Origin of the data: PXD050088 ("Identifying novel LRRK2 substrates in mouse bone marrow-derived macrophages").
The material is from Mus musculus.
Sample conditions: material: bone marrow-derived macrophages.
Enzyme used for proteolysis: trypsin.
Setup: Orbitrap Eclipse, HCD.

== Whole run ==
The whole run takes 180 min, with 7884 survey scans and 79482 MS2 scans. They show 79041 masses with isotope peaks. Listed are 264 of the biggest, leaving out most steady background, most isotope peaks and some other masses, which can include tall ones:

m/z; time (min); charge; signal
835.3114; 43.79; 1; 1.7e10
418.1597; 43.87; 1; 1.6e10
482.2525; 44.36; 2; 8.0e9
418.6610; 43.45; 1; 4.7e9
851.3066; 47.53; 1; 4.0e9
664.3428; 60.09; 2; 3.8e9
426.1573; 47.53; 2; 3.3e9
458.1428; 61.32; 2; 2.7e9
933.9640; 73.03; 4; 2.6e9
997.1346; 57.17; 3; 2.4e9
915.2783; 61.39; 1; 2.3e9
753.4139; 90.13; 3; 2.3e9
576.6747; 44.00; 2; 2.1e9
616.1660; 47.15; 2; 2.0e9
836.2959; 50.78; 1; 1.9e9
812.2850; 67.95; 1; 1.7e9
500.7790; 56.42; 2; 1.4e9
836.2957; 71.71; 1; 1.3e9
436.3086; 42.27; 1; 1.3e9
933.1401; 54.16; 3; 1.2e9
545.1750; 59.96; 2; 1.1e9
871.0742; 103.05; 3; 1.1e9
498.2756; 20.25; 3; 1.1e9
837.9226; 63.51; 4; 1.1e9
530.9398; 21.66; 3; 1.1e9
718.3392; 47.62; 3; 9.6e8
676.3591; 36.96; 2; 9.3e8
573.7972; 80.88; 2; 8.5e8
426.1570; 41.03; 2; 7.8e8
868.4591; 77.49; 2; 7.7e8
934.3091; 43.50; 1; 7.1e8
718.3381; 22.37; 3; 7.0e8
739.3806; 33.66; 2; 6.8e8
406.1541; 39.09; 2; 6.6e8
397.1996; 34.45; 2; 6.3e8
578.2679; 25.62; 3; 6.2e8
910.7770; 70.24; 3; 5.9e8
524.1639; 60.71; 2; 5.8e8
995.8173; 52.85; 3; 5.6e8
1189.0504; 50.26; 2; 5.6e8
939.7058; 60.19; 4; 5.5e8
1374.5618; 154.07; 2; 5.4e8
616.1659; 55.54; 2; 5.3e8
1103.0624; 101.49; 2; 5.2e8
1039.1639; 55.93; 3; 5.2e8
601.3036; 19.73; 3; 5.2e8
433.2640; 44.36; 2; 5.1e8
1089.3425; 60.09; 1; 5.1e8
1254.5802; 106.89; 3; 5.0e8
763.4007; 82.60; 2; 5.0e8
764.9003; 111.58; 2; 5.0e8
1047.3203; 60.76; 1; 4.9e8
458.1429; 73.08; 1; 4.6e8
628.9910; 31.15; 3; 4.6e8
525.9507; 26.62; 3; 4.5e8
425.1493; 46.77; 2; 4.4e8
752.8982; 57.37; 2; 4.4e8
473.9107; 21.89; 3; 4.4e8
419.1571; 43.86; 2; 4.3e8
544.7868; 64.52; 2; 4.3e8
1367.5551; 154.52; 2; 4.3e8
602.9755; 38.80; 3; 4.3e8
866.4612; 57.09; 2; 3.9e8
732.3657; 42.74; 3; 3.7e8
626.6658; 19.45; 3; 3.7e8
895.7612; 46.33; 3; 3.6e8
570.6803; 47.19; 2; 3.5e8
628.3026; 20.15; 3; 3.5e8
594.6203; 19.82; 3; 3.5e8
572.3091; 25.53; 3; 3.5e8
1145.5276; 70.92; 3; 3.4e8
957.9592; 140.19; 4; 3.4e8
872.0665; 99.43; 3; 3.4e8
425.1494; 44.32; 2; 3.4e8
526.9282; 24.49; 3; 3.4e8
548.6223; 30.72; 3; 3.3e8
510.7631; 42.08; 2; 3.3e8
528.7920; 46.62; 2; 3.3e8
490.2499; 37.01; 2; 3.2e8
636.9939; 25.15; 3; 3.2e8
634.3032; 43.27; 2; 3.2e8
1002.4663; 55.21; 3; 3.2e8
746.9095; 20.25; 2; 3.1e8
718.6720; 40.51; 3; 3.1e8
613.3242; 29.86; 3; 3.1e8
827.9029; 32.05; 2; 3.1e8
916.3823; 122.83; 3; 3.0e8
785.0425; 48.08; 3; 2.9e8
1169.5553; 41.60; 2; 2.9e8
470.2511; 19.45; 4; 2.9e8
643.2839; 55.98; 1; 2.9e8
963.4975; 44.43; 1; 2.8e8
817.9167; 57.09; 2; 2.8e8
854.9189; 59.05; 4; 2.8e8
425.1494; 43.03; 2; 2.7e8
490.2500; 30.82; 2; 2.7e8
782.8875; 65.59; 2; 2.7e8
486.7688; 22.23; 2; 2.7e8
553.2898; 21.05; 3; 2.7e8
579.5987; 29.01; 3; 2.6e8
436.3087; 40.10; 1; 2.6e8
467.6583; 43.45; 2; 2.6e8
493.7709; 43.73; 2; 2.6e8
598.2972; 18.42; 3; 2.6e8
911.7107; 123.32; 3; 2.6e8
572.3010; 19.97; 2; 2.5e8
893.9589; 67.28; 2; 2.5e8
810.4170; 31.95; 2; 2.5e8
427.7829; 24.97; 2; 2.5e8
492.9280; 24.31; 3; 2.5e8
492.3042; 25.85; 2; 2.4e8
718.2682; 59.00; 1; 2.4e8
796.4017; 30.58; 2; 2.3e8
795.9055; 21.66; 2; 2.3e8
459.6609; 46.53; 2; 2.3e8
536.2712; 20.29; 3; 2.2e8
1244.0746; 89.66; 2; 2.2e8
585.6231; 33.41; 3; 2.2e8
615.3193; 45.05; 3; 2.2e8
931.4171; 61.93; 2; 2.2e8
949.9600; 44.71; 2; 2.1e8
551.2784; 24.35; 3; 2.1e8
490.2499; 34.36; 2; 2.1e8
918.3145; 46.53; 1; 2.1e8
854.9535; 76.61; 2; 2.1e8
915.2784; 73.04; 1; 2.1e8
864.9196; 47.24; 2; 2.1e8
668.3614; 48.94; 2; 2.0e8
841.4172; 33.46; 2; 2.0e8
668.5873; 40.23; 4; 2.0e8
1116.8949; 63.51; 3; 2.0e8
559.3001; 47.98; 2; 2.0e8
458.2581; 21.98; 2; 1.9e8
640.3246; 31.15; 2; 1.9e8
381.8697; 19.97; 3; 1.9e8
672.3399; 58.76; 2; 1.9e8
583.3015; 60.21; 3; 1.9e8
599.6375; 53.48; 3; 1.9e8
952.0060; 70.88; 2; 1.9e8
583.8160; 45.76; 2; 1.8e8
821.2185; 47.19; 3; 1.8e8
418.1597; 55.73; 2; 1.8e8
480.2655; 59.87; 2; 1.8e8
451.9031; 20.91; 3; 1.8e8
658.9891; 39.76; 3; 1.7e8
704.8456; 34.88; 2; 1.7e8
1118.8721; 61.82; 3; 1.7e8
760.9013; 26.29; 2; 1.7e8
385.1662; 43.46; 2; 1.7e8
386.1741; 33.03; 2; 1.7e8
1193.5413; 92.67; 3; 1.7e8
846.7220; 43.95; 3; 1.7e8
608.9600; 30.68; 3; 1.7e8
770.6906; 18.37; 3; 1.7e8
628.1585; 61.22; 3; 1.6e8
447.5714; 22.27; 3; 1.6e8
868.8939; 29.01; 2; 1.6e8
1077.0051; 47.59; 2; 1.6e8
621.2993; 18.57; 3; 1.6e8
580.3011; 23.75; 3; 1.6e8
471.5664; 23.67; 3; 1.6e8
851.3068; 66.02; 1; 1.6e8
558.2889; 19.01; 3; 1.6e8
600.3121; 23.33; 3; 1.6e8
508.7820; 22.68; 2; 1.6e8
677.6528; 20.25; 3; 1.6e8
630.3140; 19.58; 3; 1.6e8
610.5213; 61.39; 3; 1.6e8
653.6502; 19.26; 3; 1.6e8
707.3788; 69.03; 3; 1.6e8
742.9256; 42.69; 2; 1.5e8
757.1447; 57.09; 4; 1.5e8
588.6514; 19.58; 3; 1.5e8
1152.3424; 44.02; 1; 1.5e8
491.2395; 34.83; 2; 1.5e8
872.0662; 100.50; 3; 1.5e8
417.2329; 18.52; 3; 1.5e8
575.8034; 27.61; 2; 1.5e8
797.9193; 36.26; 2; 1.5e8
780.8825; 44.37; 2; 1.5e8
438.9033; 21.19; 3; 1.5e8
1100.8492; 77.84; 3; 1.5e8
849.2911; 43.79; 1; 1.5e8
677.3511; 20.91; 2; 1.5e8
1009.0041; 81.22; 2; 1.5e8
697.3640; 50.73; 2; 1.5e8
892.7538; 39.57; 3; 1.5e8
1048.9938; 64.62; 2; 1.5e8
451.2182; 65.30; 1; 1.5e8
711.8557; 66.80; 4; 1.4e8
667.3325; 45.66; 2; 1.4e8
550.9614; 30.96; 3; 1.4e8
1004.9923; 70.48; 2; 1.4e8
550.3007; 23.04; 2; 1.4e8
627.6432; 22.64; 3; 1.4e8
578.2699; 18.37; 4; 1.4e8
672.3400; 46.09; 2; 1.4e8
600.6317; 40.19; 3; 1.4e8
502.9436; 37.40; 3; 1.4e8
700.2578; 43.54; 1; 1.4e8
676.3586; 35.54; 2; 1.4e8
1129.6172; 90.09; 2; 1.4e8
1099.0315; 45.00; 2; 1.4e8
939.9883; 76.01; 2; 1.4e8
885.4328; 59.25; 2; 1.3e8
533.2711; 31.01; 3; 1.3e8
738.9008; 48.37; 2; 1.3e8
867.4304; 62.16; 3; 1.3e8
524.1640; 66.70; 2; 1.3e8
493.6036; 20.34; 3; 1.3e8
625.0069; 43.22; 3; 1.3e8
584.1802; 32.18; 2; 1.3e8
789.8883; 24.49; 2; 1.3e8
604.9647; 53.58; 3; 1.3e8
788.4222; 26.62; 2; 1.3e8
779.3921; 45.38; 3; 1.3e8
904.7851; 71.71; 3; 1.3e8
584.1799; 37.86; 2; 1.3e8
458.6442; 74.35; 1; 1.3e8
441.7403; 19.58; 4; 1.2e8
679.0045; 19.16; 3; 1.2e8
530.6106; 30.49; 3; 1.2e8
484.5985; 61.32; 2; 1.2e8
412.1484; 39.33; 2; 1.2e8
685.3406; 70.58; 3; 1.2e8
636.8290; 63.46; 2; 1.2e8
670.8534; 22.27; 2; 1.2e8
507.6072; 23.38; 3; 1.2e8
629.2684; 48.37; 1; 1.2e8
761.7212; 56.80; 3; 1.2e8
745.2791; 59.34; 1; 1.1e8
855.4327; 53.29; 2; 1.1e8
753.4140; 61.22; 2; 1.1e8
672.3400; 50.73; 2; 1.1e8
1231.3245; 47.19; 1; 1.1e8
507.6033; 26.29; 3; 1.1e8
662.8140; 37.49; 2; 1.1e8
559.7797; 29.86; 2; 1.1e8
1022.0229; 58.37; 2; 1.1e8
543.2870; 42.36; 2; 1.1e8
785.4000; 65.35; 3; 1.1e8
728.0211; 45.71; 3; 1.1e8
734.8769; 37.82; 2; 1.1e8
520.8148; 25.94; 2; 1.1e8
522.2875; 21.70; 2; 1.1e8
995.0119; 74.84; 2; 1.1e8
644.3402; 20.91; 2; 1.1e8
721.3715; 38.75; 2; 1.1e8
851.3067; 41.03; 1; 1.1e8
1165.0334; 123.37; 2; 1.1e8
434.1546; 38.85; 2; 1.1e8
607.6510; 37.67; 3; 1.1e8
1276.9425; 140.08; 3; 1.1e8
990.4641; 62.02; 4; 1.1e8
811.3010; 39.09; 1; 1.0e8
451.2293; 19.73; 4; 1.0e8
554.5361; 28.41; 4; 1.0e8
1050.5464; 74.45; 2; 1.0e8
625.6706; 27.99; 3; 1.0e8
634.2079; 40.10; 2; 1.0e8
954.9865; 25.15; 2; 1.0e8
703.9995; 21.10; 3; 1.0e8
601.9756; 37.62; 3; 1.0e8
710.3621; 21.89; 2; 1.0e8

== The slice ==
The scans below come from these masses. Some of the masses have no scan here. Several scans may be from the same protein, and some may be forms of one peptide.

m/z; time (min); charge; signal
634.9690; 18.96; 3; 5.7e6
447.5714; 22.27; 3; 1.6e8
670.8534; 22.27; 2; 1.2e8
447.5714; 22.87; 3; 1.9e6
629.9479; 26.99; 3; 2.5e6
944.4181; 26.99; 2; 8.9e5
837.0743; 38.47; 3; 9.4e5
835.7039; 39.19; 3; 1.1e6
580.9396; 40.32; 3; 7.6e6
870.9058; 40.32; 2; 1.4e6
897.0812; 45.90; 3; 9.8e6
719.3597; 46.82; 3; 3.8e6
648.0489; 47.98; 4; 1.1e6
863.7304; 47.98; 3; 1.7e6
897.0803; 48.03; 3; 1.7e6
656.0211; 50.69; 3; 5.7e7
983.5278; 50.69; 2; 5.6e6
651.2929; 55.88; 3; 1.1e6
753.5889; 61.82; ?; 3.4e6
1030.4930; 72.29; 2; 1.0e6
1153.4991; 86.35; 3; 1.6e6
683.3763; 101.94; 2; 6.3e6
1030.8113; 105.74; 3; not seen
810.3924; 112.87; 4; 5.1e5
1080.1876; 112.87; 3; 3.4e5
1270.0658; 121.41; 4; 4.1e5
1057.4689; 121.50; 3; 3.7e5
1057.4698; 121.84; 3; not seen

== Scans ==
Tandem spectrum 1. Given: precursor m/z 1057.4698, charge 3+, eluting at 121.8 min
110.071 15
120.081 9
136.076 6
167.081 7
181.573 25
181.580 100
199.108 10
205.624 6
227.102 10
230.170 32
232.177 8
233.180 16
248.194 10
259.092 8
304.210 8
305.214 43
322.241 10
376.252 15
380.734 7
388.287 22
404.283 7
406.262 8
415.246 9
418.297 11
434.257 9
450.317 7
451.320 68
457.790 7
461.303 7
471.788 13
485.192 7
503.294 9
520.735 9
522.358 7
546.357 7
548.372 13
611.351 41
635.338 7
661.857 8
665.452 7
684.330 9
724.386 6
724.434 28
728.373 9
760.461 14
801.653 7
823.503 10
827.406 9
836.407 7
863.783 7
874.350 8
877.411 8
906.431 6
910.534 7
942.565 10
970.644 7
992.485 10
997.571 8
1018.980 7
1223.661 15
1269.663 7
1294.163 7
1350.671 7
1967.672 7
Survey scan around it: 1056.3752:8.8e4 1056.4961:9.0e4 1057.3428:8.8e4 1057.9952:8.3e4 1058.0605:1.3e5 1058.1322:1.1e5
Interpreted peaks: 451.320 is y1, 611.351 is y2, 724.434 is y3, 823.503 is y4, 910.534 is y5, 997.571 is y6, 1223.661 is y8, 418.297 is b1, 760.461 is b4, 380.734 is b4^2+, 415.246 is b5-H3PO4^2+, 942.565 is b6-H3PO4, 471.788 is b6-H3PO4^2+, 684.330 is b9-H3PO4^2+, 305.214 is tag ion
What it could be:
* (tmtpro)-LRADS(ph)IS(ph)EEADS(ph)EPESSVLC(cam)K(tmtpro), 0.98

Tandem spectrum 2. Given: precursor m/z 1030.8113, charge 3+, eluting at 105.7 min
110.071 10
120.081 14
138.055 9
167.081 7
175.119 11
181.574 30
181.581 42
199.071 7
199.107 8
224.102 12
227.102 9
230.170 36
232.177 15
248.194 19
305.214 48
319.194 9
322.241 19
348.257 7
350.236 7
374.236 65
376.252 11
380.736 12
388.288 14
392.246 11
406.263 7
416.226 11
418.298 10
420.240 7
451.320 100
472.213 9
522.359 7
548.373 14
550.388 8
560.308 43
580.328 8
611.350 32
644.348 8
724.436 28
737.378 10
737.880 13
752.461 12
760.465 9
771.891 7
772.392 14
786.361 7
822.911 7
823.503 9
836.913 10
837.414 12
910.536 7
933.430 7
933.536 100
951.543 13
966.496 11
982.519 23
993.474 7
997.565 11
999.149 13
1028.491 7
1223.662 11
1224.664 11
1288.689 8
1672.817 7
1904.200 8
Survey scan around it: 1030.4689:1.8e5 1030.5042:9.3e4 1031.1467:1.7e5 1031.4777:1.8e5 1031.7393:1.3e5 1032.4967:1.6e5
Against scan 1, this peptide measures about 79.98 Da lighter. The peaks in common include that scan's b4^2+, y1, y2, y3, y4, y5, y6 and y8.
Interpreted peaks: 451.320 is y1, 611.350 is y2, 724.436 is y3, 823.503 is y4, 910.536 is y5, 997.565 is y6, 1223.662 is y8, 418.298 is b1, 760.465 is b4, 380.736 is b4^2+, 786.361 is b11^2+, 644.348 is b9-H3PO4^2+, 737.378 is b11-H3PO4^2+, 305.214 is tag ion, 737.880 is b11-H3PO4^2+ 13C, 1224.664 is y8 13C
What it could be:
* (tmtpro)-LRADSIS(ph)EEADS(ph)EPESSVLC(cam)K(tmtpro), 0.65
* (tmtpro)-LRADS(ph)ISEEADS(ph)EPESSVLC(cam)K(tmtpro), 0.30
Positional isomers that this scan does not fully resolve.

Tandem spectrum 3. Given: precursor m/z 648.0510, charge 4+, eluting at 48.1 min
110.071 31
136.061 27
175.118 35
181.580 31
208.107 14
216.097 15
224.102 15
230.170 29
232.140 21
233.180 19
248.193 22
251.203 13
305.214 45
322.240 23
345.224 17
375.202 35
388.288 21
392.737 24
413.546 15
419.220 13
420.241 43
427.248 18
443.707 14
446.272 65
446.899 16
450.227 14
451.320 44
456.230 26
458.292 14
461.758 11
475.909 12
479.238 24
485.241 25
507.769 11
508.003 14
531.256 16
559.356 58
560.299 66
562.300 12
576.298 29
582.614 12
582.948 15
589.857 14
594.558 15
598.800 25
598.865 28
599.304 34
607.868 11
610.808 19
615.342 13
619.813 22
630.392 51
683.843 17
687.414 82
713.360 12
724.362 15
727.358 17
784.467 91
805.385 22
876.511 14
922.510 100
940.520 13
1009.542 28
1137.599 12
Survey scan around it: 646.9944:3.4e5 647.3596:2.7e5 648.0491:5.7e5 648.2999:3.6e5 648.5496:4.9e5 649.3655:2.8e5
Interpreted peaks: 175.118 is y1, 232.140 is y2, 345.224 is y3, 446.272 is y4, 559.356 is y5, 630.392 is y6, 687.414 is y7, 784.467 is y8, 392.737 is y8^2+, 420.241 is b1, 427.248 is y9-H3PO4^2+, 940.520 is y10-H3PO4, 560.299 is b3-H3PO4, 507.769 is b8-H3PO4^2+, 576.298 is b9-H3PO4^2+, 619.813 is b10-H3PO4^2+, 683.843 is b11-H3PO4^2+, 727.358 is b12-H3PO4^2+, 216.097 is internal-SQ, 110.071 is immonium H, 305.214 is tag ion
What it could be:
* (tmtpro)-DAS(ph)PGRGSHSQSSS(ph)PGALTLGR, 0.90

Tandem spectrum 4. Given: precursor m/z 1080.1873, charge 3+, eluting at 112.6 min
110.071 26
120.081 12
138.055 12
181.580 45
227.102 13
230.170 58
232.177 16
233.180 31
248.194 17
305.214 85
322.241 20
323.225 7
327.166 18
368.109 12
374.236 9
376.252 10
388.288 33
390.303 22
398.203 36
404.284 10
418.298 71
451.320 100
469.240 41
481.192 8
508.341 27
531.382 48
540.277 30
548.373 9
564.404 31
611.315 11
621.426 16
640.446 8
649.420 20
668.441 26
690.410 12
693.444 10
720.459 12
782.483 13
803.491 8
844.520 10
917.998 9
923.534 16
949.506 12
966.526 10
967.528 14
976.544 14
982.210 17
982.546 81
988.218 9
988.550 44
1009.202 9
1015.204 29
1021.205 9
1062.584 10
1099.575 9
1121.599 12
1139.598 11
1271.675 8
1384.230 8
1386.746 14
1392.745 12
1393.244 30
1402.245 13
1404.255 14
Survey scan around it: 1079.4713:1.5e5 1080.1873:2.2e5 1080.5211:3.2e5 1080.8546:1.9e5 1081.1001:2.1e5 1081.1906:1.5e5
Interpreted peaks: 451.320 is y1, 564.404 is y2, 693.444 is y3, 923.534 is y5, 418.298 is b1, 531.382 is b2, 668.441 is b3, 782.483 is b4, 1121.599 is y7-H3PO4, 966.526 is b6-H3PO4, 390.303 is a1, 640.446 is a3, 110.071 is immonium H, 305.214 is tag ion
What it could be:
* (tmtpro)-LLHNS(ph)DDQS(ph)LK(tmtpro)S(ph)ETEELK(tmtpro), 0.55
* anything else, 0.45

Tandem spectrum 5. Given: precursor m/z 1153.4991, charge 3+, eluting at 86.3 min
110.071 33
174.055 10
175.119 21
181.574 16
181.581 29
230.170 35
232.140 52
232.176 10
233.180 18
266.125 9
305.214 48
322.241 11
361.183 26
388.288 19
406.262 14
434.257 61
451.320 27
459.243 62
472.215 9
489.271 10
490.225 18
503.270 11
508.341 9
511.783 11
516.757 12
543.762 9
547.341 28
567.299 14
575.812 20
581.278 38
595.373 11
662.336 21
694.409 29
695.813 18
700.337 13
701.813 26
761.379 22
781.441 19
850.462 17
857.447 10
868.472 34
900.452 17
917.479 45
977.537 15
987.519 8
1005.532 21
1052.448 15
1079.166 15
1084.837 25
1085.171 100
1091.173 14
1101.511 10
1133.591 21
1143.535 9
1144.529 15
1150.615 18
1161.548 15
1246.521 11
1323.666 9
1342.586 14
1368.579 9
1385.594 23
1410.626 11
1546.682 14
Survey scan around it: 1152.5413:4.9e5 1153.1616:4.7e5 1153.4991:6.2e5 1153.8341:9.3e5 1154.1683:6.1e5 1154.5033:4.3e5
Interpreted peaks: nothing assigned
What it could be: no peptide assigned

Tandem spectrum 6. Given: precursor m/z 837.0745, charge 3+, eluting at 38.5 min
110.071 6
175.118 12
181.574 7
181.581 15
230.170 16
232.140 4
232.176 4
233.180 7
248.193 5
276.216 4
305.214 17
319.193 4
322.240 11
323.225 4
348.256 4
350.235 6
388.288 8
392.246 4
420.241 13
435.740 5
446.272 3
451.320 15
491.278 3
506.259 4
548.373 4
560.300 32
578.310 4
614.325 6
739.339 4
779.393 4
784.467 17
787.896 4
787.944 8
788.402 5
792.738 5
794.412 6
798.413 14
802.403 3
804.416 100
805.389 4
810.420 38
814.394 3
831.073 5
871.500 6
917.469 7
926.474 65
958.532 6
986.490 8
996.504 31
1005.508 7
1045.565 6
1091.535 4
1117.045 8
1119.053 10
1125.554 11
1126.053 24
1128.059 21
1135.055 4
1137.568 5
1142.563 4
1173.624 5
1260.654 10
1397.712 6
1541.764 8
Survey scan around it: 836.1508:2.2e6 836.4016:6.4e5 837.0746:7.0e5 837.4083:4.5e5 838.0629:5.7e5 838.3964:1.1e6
Compared with scan 3, the neutral mass is about 79.97 Da lighter. Shared peaks include that scan's b1, y1, y2, y4 and y8.
Interpreted peaks: 175.118 is y1, 232.140 is y2, 446.272 is y4, 784.467 is y8, 871.500 is y9, 958.532 is y10, 1045.565 is y11, 1173.624 is y12, 1260.654 is y13, 1397.712 is y14, 1541.764 is y16, 926.474 is y19^2+, 420.241 is b1, 491.278 is b2, 578.310 is y12-H2O^2+, 917.469 is y19-H2O^2+, 996.504 is y21-H3PO4^2+, 560.300 is b3-H3PO4, 435.740 is b6-H3PO4^2+, 814.394 is b14-H3PO4^2+, 392.246 is a1, 804.416 is precursor-H3PO4^3+, 831.073 is precursor-H2O^3+, 110.071 is immonium H, 305.214 is tag ion
What it could be:
* (tmtpro)-DAS(ph)PGRGSHSQSSSPGALTLGR, 0.99

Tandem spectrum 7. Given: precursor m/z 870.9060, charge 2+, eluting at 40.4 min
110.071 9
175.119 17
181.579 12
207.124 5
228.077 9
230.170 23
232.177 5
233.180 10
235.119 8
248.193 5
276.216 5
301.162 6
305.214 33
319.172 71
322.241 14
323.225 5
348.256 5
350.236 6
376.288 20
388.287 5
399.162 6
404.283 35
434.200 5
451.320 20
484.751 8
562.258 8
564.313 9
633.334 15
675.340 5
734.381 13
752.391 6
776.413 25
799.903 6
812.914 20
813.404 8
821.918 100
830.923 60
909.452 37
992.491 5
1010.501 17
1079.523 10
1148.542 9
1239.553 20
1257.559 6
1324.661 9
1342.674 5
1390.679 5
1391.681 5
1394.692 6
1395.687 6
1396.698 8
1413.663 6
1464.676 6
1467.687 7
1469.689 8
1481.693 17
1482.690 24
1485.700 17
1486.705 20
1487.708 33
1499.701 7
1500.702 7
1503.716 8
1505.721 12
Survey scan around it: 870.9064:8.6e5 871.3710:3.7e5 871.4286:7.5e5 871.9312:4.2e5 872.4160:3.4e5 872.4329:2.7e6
Interpreted peaks: 175.119 is y1, 319.172 is y3, 434.200 is y4, 562.258 is y5, 675.340 is y6, 909.452 is y8, 1010.501 is y9, 404.283 is b1, 564.313 is b2, 301.162 is y3-H2O, 992.491 is y9-H2O, 1079.523 is y10-H3PO4, 1239.553 is y11-H3PO4, 633.334 is b3-H3PO4, 734.381 is b4-H3PO4, 484.751 is b6-H3PO4^2+, 1324.661 is b9-H3PO4, 376.288 is a1, 821.918 is precursor-H3PO4^2+, 207.124 is internal-PH-CO, 235.119 is internal-PH, 110.071 is immonium H, 305.214 is tag ion
What it could be:
* (tmtpro)-VC(cam)S(ph)TPHIQDGSR, 0.90
* (tmtpro)-VC(cam)ST(ph)PHIQDGSR, 0.05
Positional isomers that this scan does not fully resolve.

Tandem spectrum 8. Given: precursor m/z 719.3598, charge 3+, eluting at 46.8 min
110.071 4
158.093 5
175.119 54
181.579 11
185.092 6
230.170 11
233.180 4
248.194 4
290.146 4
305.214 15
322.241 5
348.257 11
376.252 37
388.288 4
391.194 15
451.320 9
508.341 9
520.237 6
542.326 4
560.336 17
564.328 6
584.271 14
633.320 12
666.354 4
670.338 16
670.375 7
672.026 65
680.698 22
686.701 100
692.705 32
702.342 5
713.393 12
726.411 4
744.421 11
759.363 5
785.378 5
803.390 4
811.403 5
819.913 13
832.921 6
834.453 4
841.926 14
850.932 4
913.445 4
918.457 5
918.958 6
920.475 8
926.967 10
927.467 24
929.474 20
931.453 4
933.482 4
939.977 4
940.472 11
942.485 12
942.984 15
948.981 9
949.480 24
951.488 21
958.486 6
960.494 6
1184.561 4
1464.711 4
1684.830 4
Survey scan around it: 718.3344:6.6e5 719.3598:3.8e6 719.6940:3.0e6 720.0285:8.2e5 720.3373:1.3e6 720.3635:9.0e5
Interpreted peaks: 175.119 is y1, 290.146 is y2, 391.194 is y3, 520.237 is y4, 633.320 is y5, 376.252 is b1, 560.336 is b3, 744.421 is b5, 564.328 is b8^2+, 158.093 is y1-NH3, 702.342 is y6-H3PO4, 803.390 is y7-H3PO4, 931.453 is y8-H3PO4, 841.926 is y15-H3PO4^2+, 542.326 is b3-H2O, 726.411 is b5-H2O, 713.393 is b11-H3PO4^2+, 834.453 is b13-H3PO4^2+, 942.485 is b15-H3PO4^2+, 348.257 is a1, 686.701 is precursor-H3PO4^3+, 185.092 is internal-PS, 305.214 is tag ion, 942.984 is b15-H3PO4^2+ 13C
What it could be:
* (tmtpro)-APSPSINRQTS(ph)IETDR, 0.95

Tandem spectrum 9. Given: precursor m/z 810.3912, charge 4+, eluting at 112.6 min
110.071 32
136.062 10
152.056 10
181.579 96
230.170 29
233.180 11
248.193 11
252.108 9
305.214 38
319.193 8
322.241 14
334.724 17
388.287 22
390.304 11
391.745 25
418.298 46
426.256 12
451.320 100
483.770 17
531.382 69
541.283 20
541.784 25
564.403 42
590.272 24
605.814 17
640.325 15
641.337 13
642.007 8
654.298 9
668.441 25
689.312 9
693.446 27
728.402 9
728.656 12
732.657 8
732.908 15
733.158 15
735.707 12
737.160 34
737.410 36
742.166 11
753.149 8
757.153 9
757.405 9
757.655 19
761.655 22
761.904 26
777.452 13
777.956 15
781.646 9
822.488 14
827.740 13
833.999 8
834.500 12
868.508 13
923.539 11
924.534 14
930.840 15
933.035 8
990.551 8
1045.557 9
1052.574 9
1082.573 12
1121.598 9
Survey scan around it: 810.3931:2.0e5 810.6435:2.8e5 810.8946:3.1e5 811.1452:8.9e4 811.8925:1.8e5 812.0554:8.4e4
Interpreted peaks: 451.320 is y1, 564.403 is y2, 693.446 is y3, 822.488 is y4, 923.539 is y5, 1052.574 is y6, 418.298 is b1, 531.382 is b2, 668.441 is b3, 334.724 is b3^2+, 391.745 is b4^2+, 590.272 is b7^2+, 654.298 is b8^2+, 1121.598 is y7-H3PO4, 777.452 is y8-H3PO4^2+, 833.999 is y9-H3PO4^2+, 426.256 is b5-H3PO4^2+, 483.770 is b6-H3PO4^2+, 541.283 is b7-H3PO4^2+, 390.304 is a1, 252.108 is internal-HN, 110.071 is immonium H, 305.214 is tag ion, 541.784 is b7-H3PO4^2+ 13C, 777.956 is y8-H3PO4^2+ 13C, 834.500 is y9-H3PO4^2+ 13C
What it could be:
* (tmtpro)-LLHNS(ph)DDQS(ph)LK(tmtpro)S(ph)ETEELK(tmtpro), 0.98

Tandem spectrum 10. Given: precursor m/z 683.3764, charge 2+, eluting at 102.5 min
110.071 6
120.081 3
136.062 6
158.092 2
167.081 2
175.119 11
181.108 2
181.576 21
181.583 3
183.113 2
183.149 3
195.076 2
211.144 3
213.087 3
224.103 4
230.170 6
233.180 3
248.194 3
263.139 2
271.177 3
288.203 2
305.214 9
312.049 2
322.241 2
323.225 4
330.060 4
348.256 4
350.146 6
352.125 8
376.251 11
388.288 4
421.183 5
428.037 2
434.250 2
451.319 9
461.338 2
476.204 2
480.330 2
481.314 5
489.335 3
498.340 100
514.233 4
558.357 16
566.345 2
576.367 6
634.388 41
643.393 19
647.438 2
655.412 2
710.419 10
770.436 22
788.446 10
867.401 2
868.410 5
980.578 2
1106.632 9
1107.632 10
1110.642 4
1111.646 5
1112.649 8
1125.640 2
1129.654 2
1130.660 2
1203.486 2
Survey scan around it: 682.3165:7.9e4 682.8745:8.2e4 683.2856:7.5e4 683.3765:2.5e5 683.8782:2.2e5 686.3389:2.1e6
Interpreted peaks: 175.119 is y1, 288.203 is y2, 498.340 is y4, 710.419 is y6, 376.251 is b1, 489.335 is b2, 868.410 is b5, 158.092 is y1-NH3, 271.177 is y2-NH3, 480.330 is y4-H2O, 481.314 is y4-NH3, 558.357 is b3-H3PO4, 655.412 is b4-H3PO4, 770.436 is b5-H3PO4, 980.578 is b7-H3PO4, 348.256 is a1, 461.338 is a2, 634.388 is precursor-H3PO4^2+, 183.149 is internal-PL-CO, 211.144 is internal-PL, 213.087 is internal-PD, 305.214 is tag ion
What it could be:
* (tmtpro)-ALS(ph)PDPLLR, 0.99

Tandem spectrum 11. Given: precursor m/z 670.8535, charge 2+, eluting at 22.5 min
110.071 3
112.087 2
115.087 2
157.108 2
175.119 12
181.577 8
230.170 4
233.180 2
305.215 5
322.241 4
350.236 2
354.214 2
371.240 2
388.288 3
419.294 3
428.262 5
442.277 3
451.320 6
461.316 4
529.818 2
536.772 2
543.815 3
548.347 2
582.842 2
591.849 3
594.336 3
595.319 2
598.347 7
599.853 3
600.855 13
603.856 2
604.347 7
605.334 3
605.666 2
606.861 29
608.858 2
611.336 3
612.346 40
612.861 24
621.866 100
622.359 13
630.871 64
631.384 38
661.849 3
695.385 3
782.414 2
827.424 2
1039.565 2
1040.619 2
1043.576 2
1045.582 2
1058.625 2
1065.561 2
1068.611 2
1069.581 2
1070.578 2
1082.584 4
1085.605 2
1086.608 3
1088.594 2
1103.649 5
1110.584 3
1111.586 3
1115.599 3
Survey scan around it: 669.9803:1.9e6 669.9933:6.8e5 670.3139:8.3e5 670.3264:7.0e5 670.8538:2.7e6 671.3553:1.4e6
Interpreted peaks: 175.119 is y1, 371.240 is y3, 428.262 is y4, 612.346 is y6, 461.316 is b1, 548.347 is b2, 157.108 is y1-H2O, 354.214 is y3-NH3, 594.336 is y6-H2O, 595.319 is y6-NH3, 695.385 is y7-H3PO4, 782.414 is y8-H3PO4, 631.384 is b3-H3PO4, 1068.611 is b8-H3PO4, 621.866 is precursor-H3PO4^2+, 661.849 is precursor-H2O^2+, 112.087 is immonium R-NH3, 305.215 is tag ion
What it could be:
* (tmtpro)-RST(ph)PSGPVR, 0.99

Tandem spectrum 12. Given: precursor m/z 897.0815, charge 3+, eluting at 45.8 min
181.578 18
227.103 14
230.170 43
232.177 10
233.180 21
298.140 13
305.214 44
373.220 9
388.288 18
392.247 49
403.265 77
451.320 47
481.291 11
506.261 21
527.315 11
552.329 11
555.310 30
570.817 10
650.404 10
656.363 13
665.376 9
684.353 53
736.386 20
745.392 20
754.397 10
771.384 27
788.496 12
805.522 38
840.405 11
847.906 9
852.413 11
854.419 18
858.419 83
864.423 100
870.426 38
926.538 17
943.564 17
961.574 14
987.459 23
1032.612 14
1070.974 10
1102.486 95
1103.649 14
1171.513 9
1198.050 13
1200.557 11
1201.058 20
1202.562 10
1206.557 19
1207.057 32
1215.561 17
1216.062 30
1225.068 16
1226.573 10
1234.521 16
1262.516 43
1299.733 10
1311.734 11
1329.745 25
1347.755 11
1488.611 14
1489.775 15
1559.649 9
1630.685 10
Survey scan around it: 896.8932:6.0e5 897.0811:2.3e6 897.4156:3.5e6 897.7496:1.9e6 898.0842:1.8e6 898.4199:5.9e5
Interpreted peaks: 451.320 is y1, 805.522 is y4, 403.265 is y4^2+, 392.247 is b1, 555.310 is b2, 684.353 is b3, 771.384 is b4, 858.419 is b5, 987.459 is b6, 1102.486 is b7, 1262.516 is b8, 1488.611 is b10, 1559.649 is b11, 1630.685 is b12, 788.496 is y4-NH3, 961.574 is y6-H3PO4, 481.291 is y6-H3PO4^2+, 1032.612 is y7-H3PO4, 1103.649 is y8-H3PO4, 552.329 is y8-H3PO4^2+, 1329.745 is y10-H3PO4, 665.376 is y10-H3PO4^2+, 1489.775 is y11-H3PO4, 745.392 is y11-H3PO4^2+, 840.405 is b5-H2O, 1070.974 is b17-H3PO4^2+, 527.315 is a2, 656.363 is a3, 1234.521 is a8, 864.423 is precursor-H3PO4^3+, 227.103 is internal-PE, 298.140 is internal-PEA, 305.214 is tag ion
What it could be:
* (tmtpro)-SYESSEDC(cam)PEAASS(ph)PTRK(tmtpro), 0.95
* (tmtpro)-SYESSEDC(cam)PEAAS(ph)SPTRK(tmtpro), 0.05
Positional isomers that this scan does not fully resolve.

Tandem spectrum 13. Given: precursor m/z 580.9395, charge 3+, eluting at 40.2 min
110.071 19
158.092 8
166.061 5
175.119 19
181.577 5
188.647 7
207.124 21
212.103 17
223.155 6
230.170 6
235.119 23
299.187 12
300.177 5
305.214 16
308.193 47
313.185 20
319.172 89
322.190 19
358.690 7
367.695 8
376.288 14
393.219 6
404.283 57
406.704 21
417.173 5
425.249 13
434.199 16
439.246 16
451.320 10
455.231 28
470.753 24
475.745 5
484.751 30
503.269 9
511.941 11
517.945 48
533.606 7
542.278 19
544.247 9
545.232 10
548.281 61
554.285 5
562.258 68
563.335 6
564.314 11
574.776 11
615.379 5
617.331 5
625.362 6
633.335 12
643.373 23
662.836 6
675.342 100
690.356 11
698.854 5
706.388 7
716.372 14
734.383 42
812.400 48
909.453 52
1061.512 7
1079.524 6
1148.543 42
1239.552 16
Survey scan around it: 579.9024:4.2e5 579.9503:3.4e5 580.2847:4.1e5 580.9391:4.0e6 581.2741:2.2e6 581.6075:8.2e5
Same neutral mass as scan 7, in a different charge state and at about the same time. Shared peaks include scan 7's b1, b2, y1, y3, y4, y5, y6 and y8.
Interpreted peaks: 175.119 is y1, 319.172 is y3, 434.199 is y4, 562.258 is y5, 675.342 is y6, 812.400 is y7, 406.704 is y7^2+, 909.453 is y8, 455.231 is y8^2+, 404.283 is b1, 564.314 is b2, 158.092 is y1-NH3, 417.173 is y4-NH3, 544.247 is y5-H2O, 545.232 is y5-NH3, 1079.524 is y10-H3PO4, 1239.552 is y11-H3PO4, 633.335 is b3-H3PO4, 734.383 is b4-H3PO4, 484.751 is b6-H3PO4^2+, 662.836 is b9-H3PO4^2+, 376.288 is a1, 548.281 is precursor-H3PO4^3+, 207.124 is internal-PH-CO, 235.119 is internal-PH, 110.071 is immonium H, 305.214 is tag ion
What it could be:
* (tmtpro)-VC(cam)S(ph)TPHIQDGSR, 0.80
* (tmtpro)-VC(cam)ST(ph)PHIQDGSR, 0.20
Positional isomers that this scan does not fully resolve.

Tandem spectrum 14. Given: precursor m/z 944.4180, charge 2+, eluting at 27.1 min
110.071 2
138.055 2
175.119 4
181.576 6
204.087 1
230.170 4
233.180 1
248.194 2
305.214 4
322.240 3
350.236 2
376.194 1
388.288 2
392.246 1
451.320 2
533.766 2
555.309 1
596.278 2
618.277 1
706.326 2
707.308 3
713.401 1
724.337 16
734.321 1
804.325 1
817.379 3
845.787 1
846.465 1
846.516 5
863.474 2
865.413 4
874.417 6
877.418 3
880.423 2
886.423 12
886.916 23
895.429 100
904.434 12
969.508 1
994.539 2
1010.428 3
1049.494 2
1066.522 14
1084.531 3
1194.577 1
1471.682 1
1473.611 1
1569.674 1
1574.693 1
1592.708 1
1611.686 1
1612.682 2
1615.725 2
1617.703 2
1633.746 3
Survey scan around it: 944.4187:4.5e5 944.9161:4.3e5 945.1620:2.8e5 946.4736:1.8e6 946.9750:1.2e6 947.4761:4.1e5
Interpreted peaks: 175.119 is y1, 376.194 is y4, 596.278 is y6, 724.337 is y7, 1010.428 is y11, 392.246 is b1, 555.309 is b2, 1569.674 is b12, 706.326 is y7-H2O, 707.308 is y7-NH3, 618.277 is y13-H3PO4^2+, 1066.522 is b8-H3PO4, 533.766 is b8-H3PO4^2+, 1194.577 is b9-H3PO4, 1471.682 is b12-H3PO4, 895.429 is precursor-H3PO4^2+, 305.214 is tag ion
What it could be:
* (tmtpro)-SYS(ph)RGGGDQGYGSGR, 0.99

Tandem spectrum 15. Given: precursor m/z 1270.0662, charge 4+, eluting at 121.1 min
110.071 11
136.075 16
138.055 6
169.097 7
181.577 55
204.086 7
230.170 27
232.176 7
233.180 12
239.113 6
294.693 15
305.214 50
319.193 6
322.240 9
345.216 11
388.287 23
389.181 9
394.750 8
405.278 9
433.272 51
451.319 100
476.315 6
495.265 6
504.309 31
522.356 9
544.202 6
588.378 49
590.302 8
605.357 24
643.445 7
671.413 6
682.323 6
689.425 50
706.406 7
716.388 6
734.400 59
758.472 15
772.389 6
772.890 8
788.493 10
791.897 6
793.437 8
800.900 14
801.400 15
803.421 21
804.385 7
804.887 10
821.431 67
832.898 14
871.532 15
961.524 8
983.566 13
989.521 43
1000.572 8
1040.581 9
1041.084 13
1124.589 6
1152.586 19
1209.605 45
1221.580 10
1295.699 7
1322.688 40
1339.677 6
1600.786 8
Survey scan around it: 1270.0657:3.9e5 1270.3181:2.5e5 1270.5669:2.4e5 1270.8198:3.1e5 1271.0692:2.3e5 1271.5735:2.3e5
Interpreted peaks: 451.319 is y1, 588.378 is y2, 294.693 is y2^2+, 689.425 is y3, 345.216 is y3^2+, 788.493 is y4, 394.750 is y4^2+, 590.302 is y7^2+, 433.272 is b1, 504.309 is b2, 605.357 is b3, 734.400 is b4, 821.431 is b5, 989.521 is b7, 1152.586 is b8, 1209.605 is b9, 1322.688 is b10, 1040.581 is b14^2+, 671.413 is y3-H2O, 871.532 is y5-CH4SO, 1000.572 is y6-CH4SO, 682.323 is y9-H3PO4^2+, 804.385 is y11-H3PO4^2+, 832.898 is y12-H3PO4^2+, 716.388 is b4-H2O, 803.421 is b5-H2O, 405.278 is a1, 476.315 is a2, 706.406 is a4, 793.437 is a5, 961.524 is a7, 1124.589 is a8, 169.097 is internal-PA, 239.113 is internal-TH, 389.181 is internal-PAYG, 643.445 is internal-PLK(tmtpro), 758.472 is internal-PLK(tmtpro)D, 110.071 is immonium H, 136.075 is immonium Y, 305.214 is tag ion, 804.887 is y11-H3PO4^2+ 13C, 1041.084 is b14^2+ 13C
What it could be:
* (tmtpro)-QATESPAYGIPLK(tmtpro)DGS(ph)EQT(ph)DEEAEGPFS(ph)DDEM(ox)VTHK(tmtpro), 0.85
* anything else, 0.15

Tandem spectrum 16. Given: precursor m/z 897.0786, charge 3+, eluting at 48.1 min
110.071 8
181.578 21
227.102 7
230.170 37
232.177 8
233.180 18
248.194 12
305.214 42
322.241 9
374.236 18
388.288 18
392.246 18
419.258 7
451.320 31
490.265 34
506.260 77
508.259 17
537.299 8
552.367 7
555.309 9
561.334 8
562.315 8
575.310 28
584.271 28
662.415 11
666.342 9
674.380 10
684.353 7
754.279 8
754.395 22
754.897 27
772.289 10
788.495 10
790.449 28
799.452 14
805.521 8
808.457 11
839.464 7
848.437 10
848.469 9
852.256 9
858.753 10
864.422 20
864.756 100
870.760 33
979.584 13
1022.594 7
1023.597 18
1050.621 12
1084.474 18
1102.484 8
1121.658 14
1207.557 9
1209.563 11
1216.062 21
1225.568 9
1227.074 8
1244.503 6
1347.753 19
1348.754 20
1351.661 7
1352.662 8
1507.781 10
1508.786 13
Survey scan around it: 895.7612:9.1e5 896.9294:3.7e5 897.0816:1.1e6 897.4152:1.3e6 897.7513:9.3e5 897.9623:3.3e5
The same precursor as scan 12, but 2 min later. A modification may sit on another residue here, which would move the fragments between the two sites. Shared peaks include scan 12's b1, b2, b3, y1 and y4.
Interpreted peaks: 451.320 is y1, 805.521 is y4, 979.584 is y6, 1050.621 is y7, 1121.658 is y8, 561.334 is y8^2+, 1347.753 is y10, 674.380 is y10^2+, 1507.781 is y11, 754.395 is y11^2+, 392.246 is b1, 555.309 is b2, 684.353 is b3, 788.495 is y4-NH3, 537.299 is b2-H2O, 666.342 is b3-H2O, 1084.474 is b7-H3PO4, 1244.503 is b8-H3PO4, 864.422 is precursor-H3PO4^3+, 305.214 is tag ion, 754.897 is y11^2+ 13C, 1348.754 is y10 13C, 1508.786 is y11 13C
What it could be:
* (tmtpro)-SYES(ph)SEDC(cam)PEAASSPTRK(tmtpro), 0.70
* (tmtpro)-SYESS(ph)EDC(cam)PEAASSPTRK(tmtpro), 0.25
Positional isomers that this scan does not fully resolve.

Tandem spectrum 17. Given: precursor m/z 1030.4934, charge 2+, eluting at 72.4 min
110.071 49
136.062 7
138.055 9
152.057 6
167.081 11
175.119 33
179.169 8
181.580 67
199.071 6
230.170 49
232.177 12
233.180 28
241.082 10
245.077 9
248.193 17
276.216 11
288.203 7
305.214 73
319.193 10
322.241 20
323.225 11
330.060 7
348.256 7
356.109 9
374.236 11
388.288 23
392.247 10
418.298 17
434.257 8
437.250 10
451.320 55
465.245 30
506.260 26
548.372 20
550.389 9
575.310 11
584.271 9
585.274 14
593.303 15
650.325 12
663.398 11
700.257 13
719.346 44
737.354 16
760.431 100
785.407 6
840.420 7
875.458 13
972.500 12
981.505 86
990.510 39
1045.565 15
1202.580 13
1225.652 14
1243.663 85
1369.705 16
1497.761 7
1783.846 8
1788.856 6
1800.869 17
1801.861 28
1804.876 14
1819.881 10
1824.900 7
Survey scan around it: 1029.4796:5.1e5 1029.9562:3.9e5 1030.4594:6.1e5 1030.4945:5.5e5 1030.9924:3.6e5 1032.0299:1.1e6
Interpreted peaks: 175.119 is y1, 288.203 is y2, 760.431 is y7, 875.458 is y8, 1045.565 is y10, 1243.663 is y12, 465.245 is b1, 593.303 is b2, 650.325 is b3, 1225.652 is y12-H2O, 1369.705 is y14-H3PO4, 1497.761 is y15-H3PO4, 719.346 is b4-H3PO4, 1202.580 is b9-H3PO4, 437.250 is a1, 981.505 is precursor-H3PO4^2+, 305.214 is tag ion
What it could be:
* (tmtpro)-C(cam)QGS(ph)PTGLDSGTQVIR, 0.95
* (tmtpro)-C(cam)QGSPT(ph)GLDSGTQVIR, 0.05
Positional isomers that this scan does not fully resolve.

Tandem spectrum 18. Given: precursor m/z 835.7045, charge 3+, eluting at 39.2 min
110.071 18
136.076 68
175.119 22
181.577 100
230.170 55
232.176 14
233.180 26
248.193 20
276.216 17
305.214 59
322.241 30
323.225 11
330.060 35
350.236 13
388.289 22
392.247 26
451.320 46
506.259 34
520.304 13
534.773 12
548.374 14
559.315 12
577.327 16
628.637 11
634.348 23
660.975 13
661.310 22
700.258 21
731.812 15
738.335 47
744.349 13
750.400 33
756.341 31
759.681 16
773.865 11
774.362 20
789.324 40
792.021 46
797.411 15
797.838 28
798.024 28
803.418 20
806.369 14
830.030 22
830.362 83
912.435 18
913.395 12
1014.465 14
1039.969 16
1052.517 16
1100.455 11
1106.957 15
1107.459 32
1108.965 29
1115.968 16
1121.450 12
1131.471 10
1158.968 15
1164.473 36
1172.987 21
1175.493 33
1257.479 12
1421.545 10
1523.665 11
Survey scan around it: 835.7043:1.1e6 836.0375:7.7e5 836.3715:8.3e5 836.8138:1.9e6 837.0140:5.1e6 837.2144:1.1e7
Interpreted peaks: 392.247 is b1, 520.304 is b2, 577.327 is b3, 634.348 is b4, 797.411 is b5, 912.435 is b6, 534.773 is b7^2+, 773.865 is b12^2+, 1257.479 is y11-NH3, 559.315 is b3-H2O, 830.030 is precursor-NH3^3+, 136.076 is immonium Y, 305.214 is tag ion, 774.362 is b12^2+ 13C
What it could be:
* (tmtpro)-SQGGYDRYSGGNYRDNYDN, 0.90

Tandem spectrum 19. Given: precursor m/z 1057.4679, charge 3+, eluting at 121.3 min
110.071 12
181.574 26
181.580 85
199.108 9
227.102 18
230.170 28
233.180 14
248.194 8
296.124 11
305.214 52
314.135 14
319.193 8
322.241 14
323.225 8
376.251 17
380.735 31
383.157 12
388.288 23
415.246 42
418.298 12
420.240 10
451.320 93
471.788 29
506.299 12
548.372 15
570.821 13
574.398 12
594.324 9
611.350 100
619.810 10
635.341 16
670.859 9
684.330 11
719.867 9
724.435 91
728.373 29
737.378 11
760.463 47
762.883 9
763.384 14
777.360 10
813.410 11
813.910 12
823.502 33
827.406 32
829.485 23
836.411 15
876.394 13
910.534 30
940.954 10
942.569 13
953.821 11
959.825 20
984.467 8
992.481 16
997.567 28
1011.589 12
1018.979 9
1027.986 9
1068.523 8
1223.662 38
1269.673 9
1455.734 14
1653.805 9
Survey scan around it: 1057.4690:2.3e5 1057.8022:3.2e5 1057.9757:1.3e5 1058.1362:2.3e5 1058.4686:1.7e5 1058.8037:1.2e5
Same precursor as scan 1. Shared peaks include scan 1's b4^2+, y1, y2, y3, y4, y5, y6 and y8.
Interpreted peaks: 451.320 is y1, 611.350 is y2, 724.435 is y3, 823.502 is y4, 910.534 is y5, 997.567 is y6, 1223.662 is y8, 418.298 is b1, 574.398 is b2, 323.225 is b3^2+, 760.463 is b4, 380.735 is b4^2+, 594.324 is y2-NH3, 829.485 is b5-H3PO4, 415.246 is b5-H3PO4^2+, 942.569 is b6-H3PO4, 471.788 is b6-H3PO4^2+, 619.810 is b8-H3PO4^2+, 684.330 is b9-H3PO4^2+, 777.360 is b11-H3PO4^2+, 199.108 is internal-EP-CO, 227.102 is internal-EP, 296.124 is internal-PES-H2O, 314.135 is internal-PES, 305.214 is tag ion
What it could be:
* (tmtpro)-LRADS(ph)IS(ph)EEADS(ph)EPESSVLC(cam)K(tmtpro), 0.99

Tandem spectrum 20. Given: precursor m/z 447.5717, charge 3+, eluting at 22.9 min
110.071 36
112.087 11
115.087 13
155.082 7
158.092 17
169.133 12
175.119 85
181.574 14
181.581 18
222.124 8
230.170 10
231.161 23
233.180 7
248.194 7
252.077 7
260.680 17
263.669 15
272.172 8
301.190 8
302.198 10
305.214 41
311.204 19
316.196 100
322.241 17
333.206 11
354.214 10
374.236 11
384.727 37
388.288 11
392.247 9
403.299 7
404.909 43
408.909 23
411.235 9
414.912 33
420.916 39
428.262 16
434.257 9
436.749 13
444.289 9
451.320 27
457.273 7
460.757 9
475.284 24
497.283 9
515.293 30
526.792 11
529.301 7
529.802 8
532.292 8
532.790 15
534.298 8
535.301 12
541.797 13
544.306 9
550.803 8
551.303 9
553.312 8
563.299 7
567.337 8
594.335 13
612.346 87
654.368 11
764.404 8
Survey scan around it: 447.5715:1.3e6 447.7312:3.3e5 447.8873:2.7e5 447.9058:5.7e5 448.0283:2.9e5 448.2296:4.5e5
Same neutral mass as scan 11, at another charge and at about the same time. Recurring here: scan 11's y1, y4 and y6.
Interpreted peaks: 175.119 is y1, 428.262 is y4, 515.293 is y5, 612.346 is y6, 231.161 is b1^2+, 158.092 is y1-NH3, 354.214 is y3-NH3, 411.235 is y4-NH3, 497.283 is y5-H2O, 594.335 is y6-H2O, 316.196 is b3-H3PO4^2+, 436.749 is b6-H3PO4^2+, 414.912 is precursor-H3PO4^3+, 112.087 is immonium R-NH3, 305.214 is tag ion
What it could be:
* (tmtpro)-RST(ph)PSGPVR, 0.85
* (tmtpro)-RS(ph)TPSGPVR, 0.10
Positional isomers that this scan does not fully resolve.

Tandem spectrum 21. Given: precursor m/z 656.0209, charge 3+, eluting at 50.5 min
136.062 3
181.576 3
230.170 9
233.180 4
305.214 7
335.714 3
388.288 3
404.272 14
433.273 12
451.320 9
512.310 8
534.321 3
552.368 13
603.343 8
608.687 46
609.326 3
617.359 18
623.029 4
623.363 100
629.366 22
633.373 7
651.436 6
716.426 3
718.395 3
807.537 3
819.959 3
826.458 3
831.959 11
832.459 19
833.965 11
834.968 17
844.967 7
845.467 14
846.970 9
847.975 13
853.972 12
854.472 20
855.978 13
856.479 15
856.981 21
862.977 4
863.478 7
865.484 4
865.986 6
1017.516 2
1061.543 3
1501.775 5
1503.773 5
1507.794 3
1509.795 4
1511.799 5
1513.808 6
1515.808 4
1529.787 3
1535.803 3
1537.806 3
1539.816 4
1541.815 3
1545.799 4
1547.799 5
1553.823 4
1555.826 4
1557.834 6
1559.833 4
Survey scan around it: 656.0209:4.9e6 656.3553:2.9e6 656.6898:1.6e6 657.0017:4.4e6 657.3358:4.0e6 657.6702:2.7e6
Interpreted peaks: 451.320 is y1, 552.368 is y2, 651.436 is y3, 807.537 is y4, 404.272 is y4^2+, 512.310 is y6^2+, 633.373 is y8^2+, 433.273 is b1, 534.321 is b2, 603.343 is b3-H3PO4, 716.426 is b4-H3PO4, 845.467 is b5-H3PO4, 1061.543 is b7-H3PO4, 609.326 is b8-H3PO4^2+, 623.363 is precursor-H3PO4^3+, 305.214 is tag ion
What it could be:
* (tmtpro)-QTS(ph)IETDRVTK(tmtpro), 0.98

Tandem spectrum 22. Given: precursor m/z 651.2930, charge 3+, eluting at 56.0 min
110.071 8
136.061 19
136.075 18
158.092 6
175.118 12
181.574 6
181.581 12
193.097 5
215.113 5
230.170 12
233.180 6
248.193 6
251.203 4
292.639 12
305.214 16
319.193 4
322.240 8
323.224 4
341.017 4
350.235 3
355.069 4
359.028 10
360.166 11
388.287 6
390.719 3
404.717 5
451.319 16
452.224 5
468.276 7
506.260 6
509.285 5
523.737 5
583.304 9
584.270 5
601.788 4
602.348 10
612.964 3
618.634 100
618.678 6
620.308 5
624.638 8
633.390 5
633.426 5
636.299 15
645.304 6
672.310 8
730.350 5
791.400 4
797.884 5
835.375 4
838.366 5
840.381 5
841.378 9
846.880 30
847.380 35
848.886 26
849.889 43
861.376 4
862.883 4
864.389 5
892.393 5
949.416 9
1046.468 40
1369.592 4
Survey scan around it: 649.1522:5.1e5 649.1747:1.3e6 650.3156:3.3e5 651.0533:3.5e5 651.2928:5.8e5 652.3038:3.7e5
Interpreted peaks: 175.118 is y1, 452.224 is y4, 672.310 is y6, 835.375 is y7, 892.393 is y8, 949.416 is y9, 1046.468 is y10, 523.737 is y10^2+, 601.788 is y11^2+, 468.276 is b1, 583.304 is b2, 158.092 is y1-NH3, 215.113 is y2-NH3, 636.299 is y12-H3PO4^2+, 404.717 is b4-H3PO4^2+, 620.308 is b9-H3PO4^2+, 730.350 is b11-H3PO4^2+, 618.634 is precursor-H3PO4^3+, 136.075 is immonium Y, 305.214 is tag ion
What it could be:
* (tmtpro)-YDS(ph)RPGGYGYGYGR, 0.99

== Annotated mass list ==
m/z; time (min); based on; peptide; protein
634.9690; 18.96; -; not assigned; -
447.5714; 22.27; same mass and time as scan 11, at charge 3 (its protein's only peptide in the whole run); (tmtpro)-RST(ph)PSGPVR; Rbmxl1 (rests on one peptide)
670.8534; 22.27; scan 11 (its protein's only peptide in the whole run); (tmtpro)-RST(ph)PSGPVR; Rbmxl1 (rests on one peptide)
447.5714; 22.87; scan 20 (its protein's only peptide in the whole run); (tmtpro)-RST(ph)PSGPVR (site uncertain); Rbmxl1 (rests on one peptide)
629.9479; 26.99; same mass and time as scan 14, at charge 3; (tmtpro)-SYS(ph)RGGGDQGYGSGR; Rbm3
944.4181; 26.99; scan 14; (tmtpro)-SYS(ph)RGGGDQGYGSGR; Rbm3
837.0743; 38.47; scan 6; (tmtpro)-DAS(ph)PGRGSHSQSSSPGALTLGR; Syn1
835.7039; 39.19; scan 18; (tmtpro)-SQGGYDRYSGGNYRDNYDN; Rbm3
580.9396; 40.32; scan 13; (tmtpro)-VC(cam)S(ph)TPHIQDGSR (site uncertain); Arhgap6
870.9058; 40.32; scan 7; (tmtpro)-VC(cam)S(ph)TPHIQDGSR (site uncertain); Arhgap6
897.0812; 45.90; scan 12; (tmtpro)-SYESSEDC(cam)PEAASS(ph)PTRK(tmtpro) (site uncertain); Alkbh5
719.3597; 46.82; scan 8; (tmtpro)-APSPSINRQTS(ph)IETDR; Rabgef1
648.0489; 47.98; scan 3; (tmtpro)-DAS(ph)PGRGSHSQSSS(ph)PGALTLGR; Syn1
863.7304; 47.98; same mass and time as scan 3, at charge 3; (tmtpro)-DAS(ph)PGRGSHSQSSS(ph)PGALTLGR; Syn1
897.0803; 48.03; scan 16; (tmtpro)-SYES(ph)SEDC(cam)PEAASSPTRK(tmtpro) (site uncertain); Alkbh5
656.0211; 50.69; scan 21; (tmtpro)-QTS(ph)IETDRVTK(tmtpro); Rabgef1
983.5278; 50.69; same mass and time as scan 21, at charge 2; (tmtpro)-QTS(ph)IETDRVTK(tmtpro); Rabgef1
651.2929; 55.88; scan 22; (tmtpro)-YDS(ph)RPGGYGYGYGR; Rbm3
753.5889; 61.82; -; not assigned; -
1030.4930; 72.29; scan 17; (tmtpro)-C(cam)QGS(ph)PTGLDSGTQVIR (site uncertain); Arhgap6
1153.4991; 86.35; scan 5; not assigned; -
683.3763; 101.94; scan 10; (tmtpro)-ALS(ph)PDPLLR; Il16
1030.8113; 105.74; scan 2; (tmtpro)-LRADSIS(ph)EEADS(ph)EPESSVLC(cam)K(tmtpro) (site uncertain); Brwd1
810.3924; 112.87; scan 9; (tmtpro)-LLHNS(ph)DDQS(ph)LK(tmtpro)S(ph)ETEELK(tmtpro); Brwd1
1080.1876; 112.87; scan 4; (tmtpro)-LLHNS(ph)DDQS(ph)LK(tmtpro)S(ph)ETEELK(tmtpro) (uncertain); Brwd1, if the peptide is right
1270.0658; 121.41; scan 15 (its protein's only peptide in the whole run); (tmtpro)-QATESPAYGIPLK(tmtpro)DGS(ph)EQT(ph)DEEAEGPFS(ph)DDEM(ox)VTHK(tmtpro); Reep3 (rests on one peptide)
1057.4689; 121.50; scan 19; (tmtpro)-LRADS(ph)IS(ph)EEADS(ph)EPESSVLC(cam)K(tmtpro); Brwd1
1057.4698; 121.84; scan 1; (tmtpro)-LRADS(ph)IS(ph)EEADS(ph)EPESSVLC(cam)K(tmtpro); Brwd1

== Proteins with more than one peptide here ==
- Scans 1, 2, 9 and 19: 2 peptides of Bromodomain and WD repeat-containing protein 1 (Brwd1, Q921C3). These scans cover residues 1678-1695 and 1778-1798 of its 2304 residues. Scan 4 may belong here too.
- Scans 7, 13 and 17: 2 peptides of Rho GTPase-activating protein 6 (Arhgap6, O54834). These scans cover residues 787-802 and 822-833 of its 987 residues.
- Scans 8 and 21: 2 peptides of Rab5 GDP/GTP exchange factor (Rabgef1, Q9JM13). These scans cover residues 122-140 of its 491 residues.
- Scans 14, 18 and 22: 3 peptides of RNA-binding protein 3 (Rbm3, O89086). These scans cover residues 100-128 and 135-153 of its 153 residues.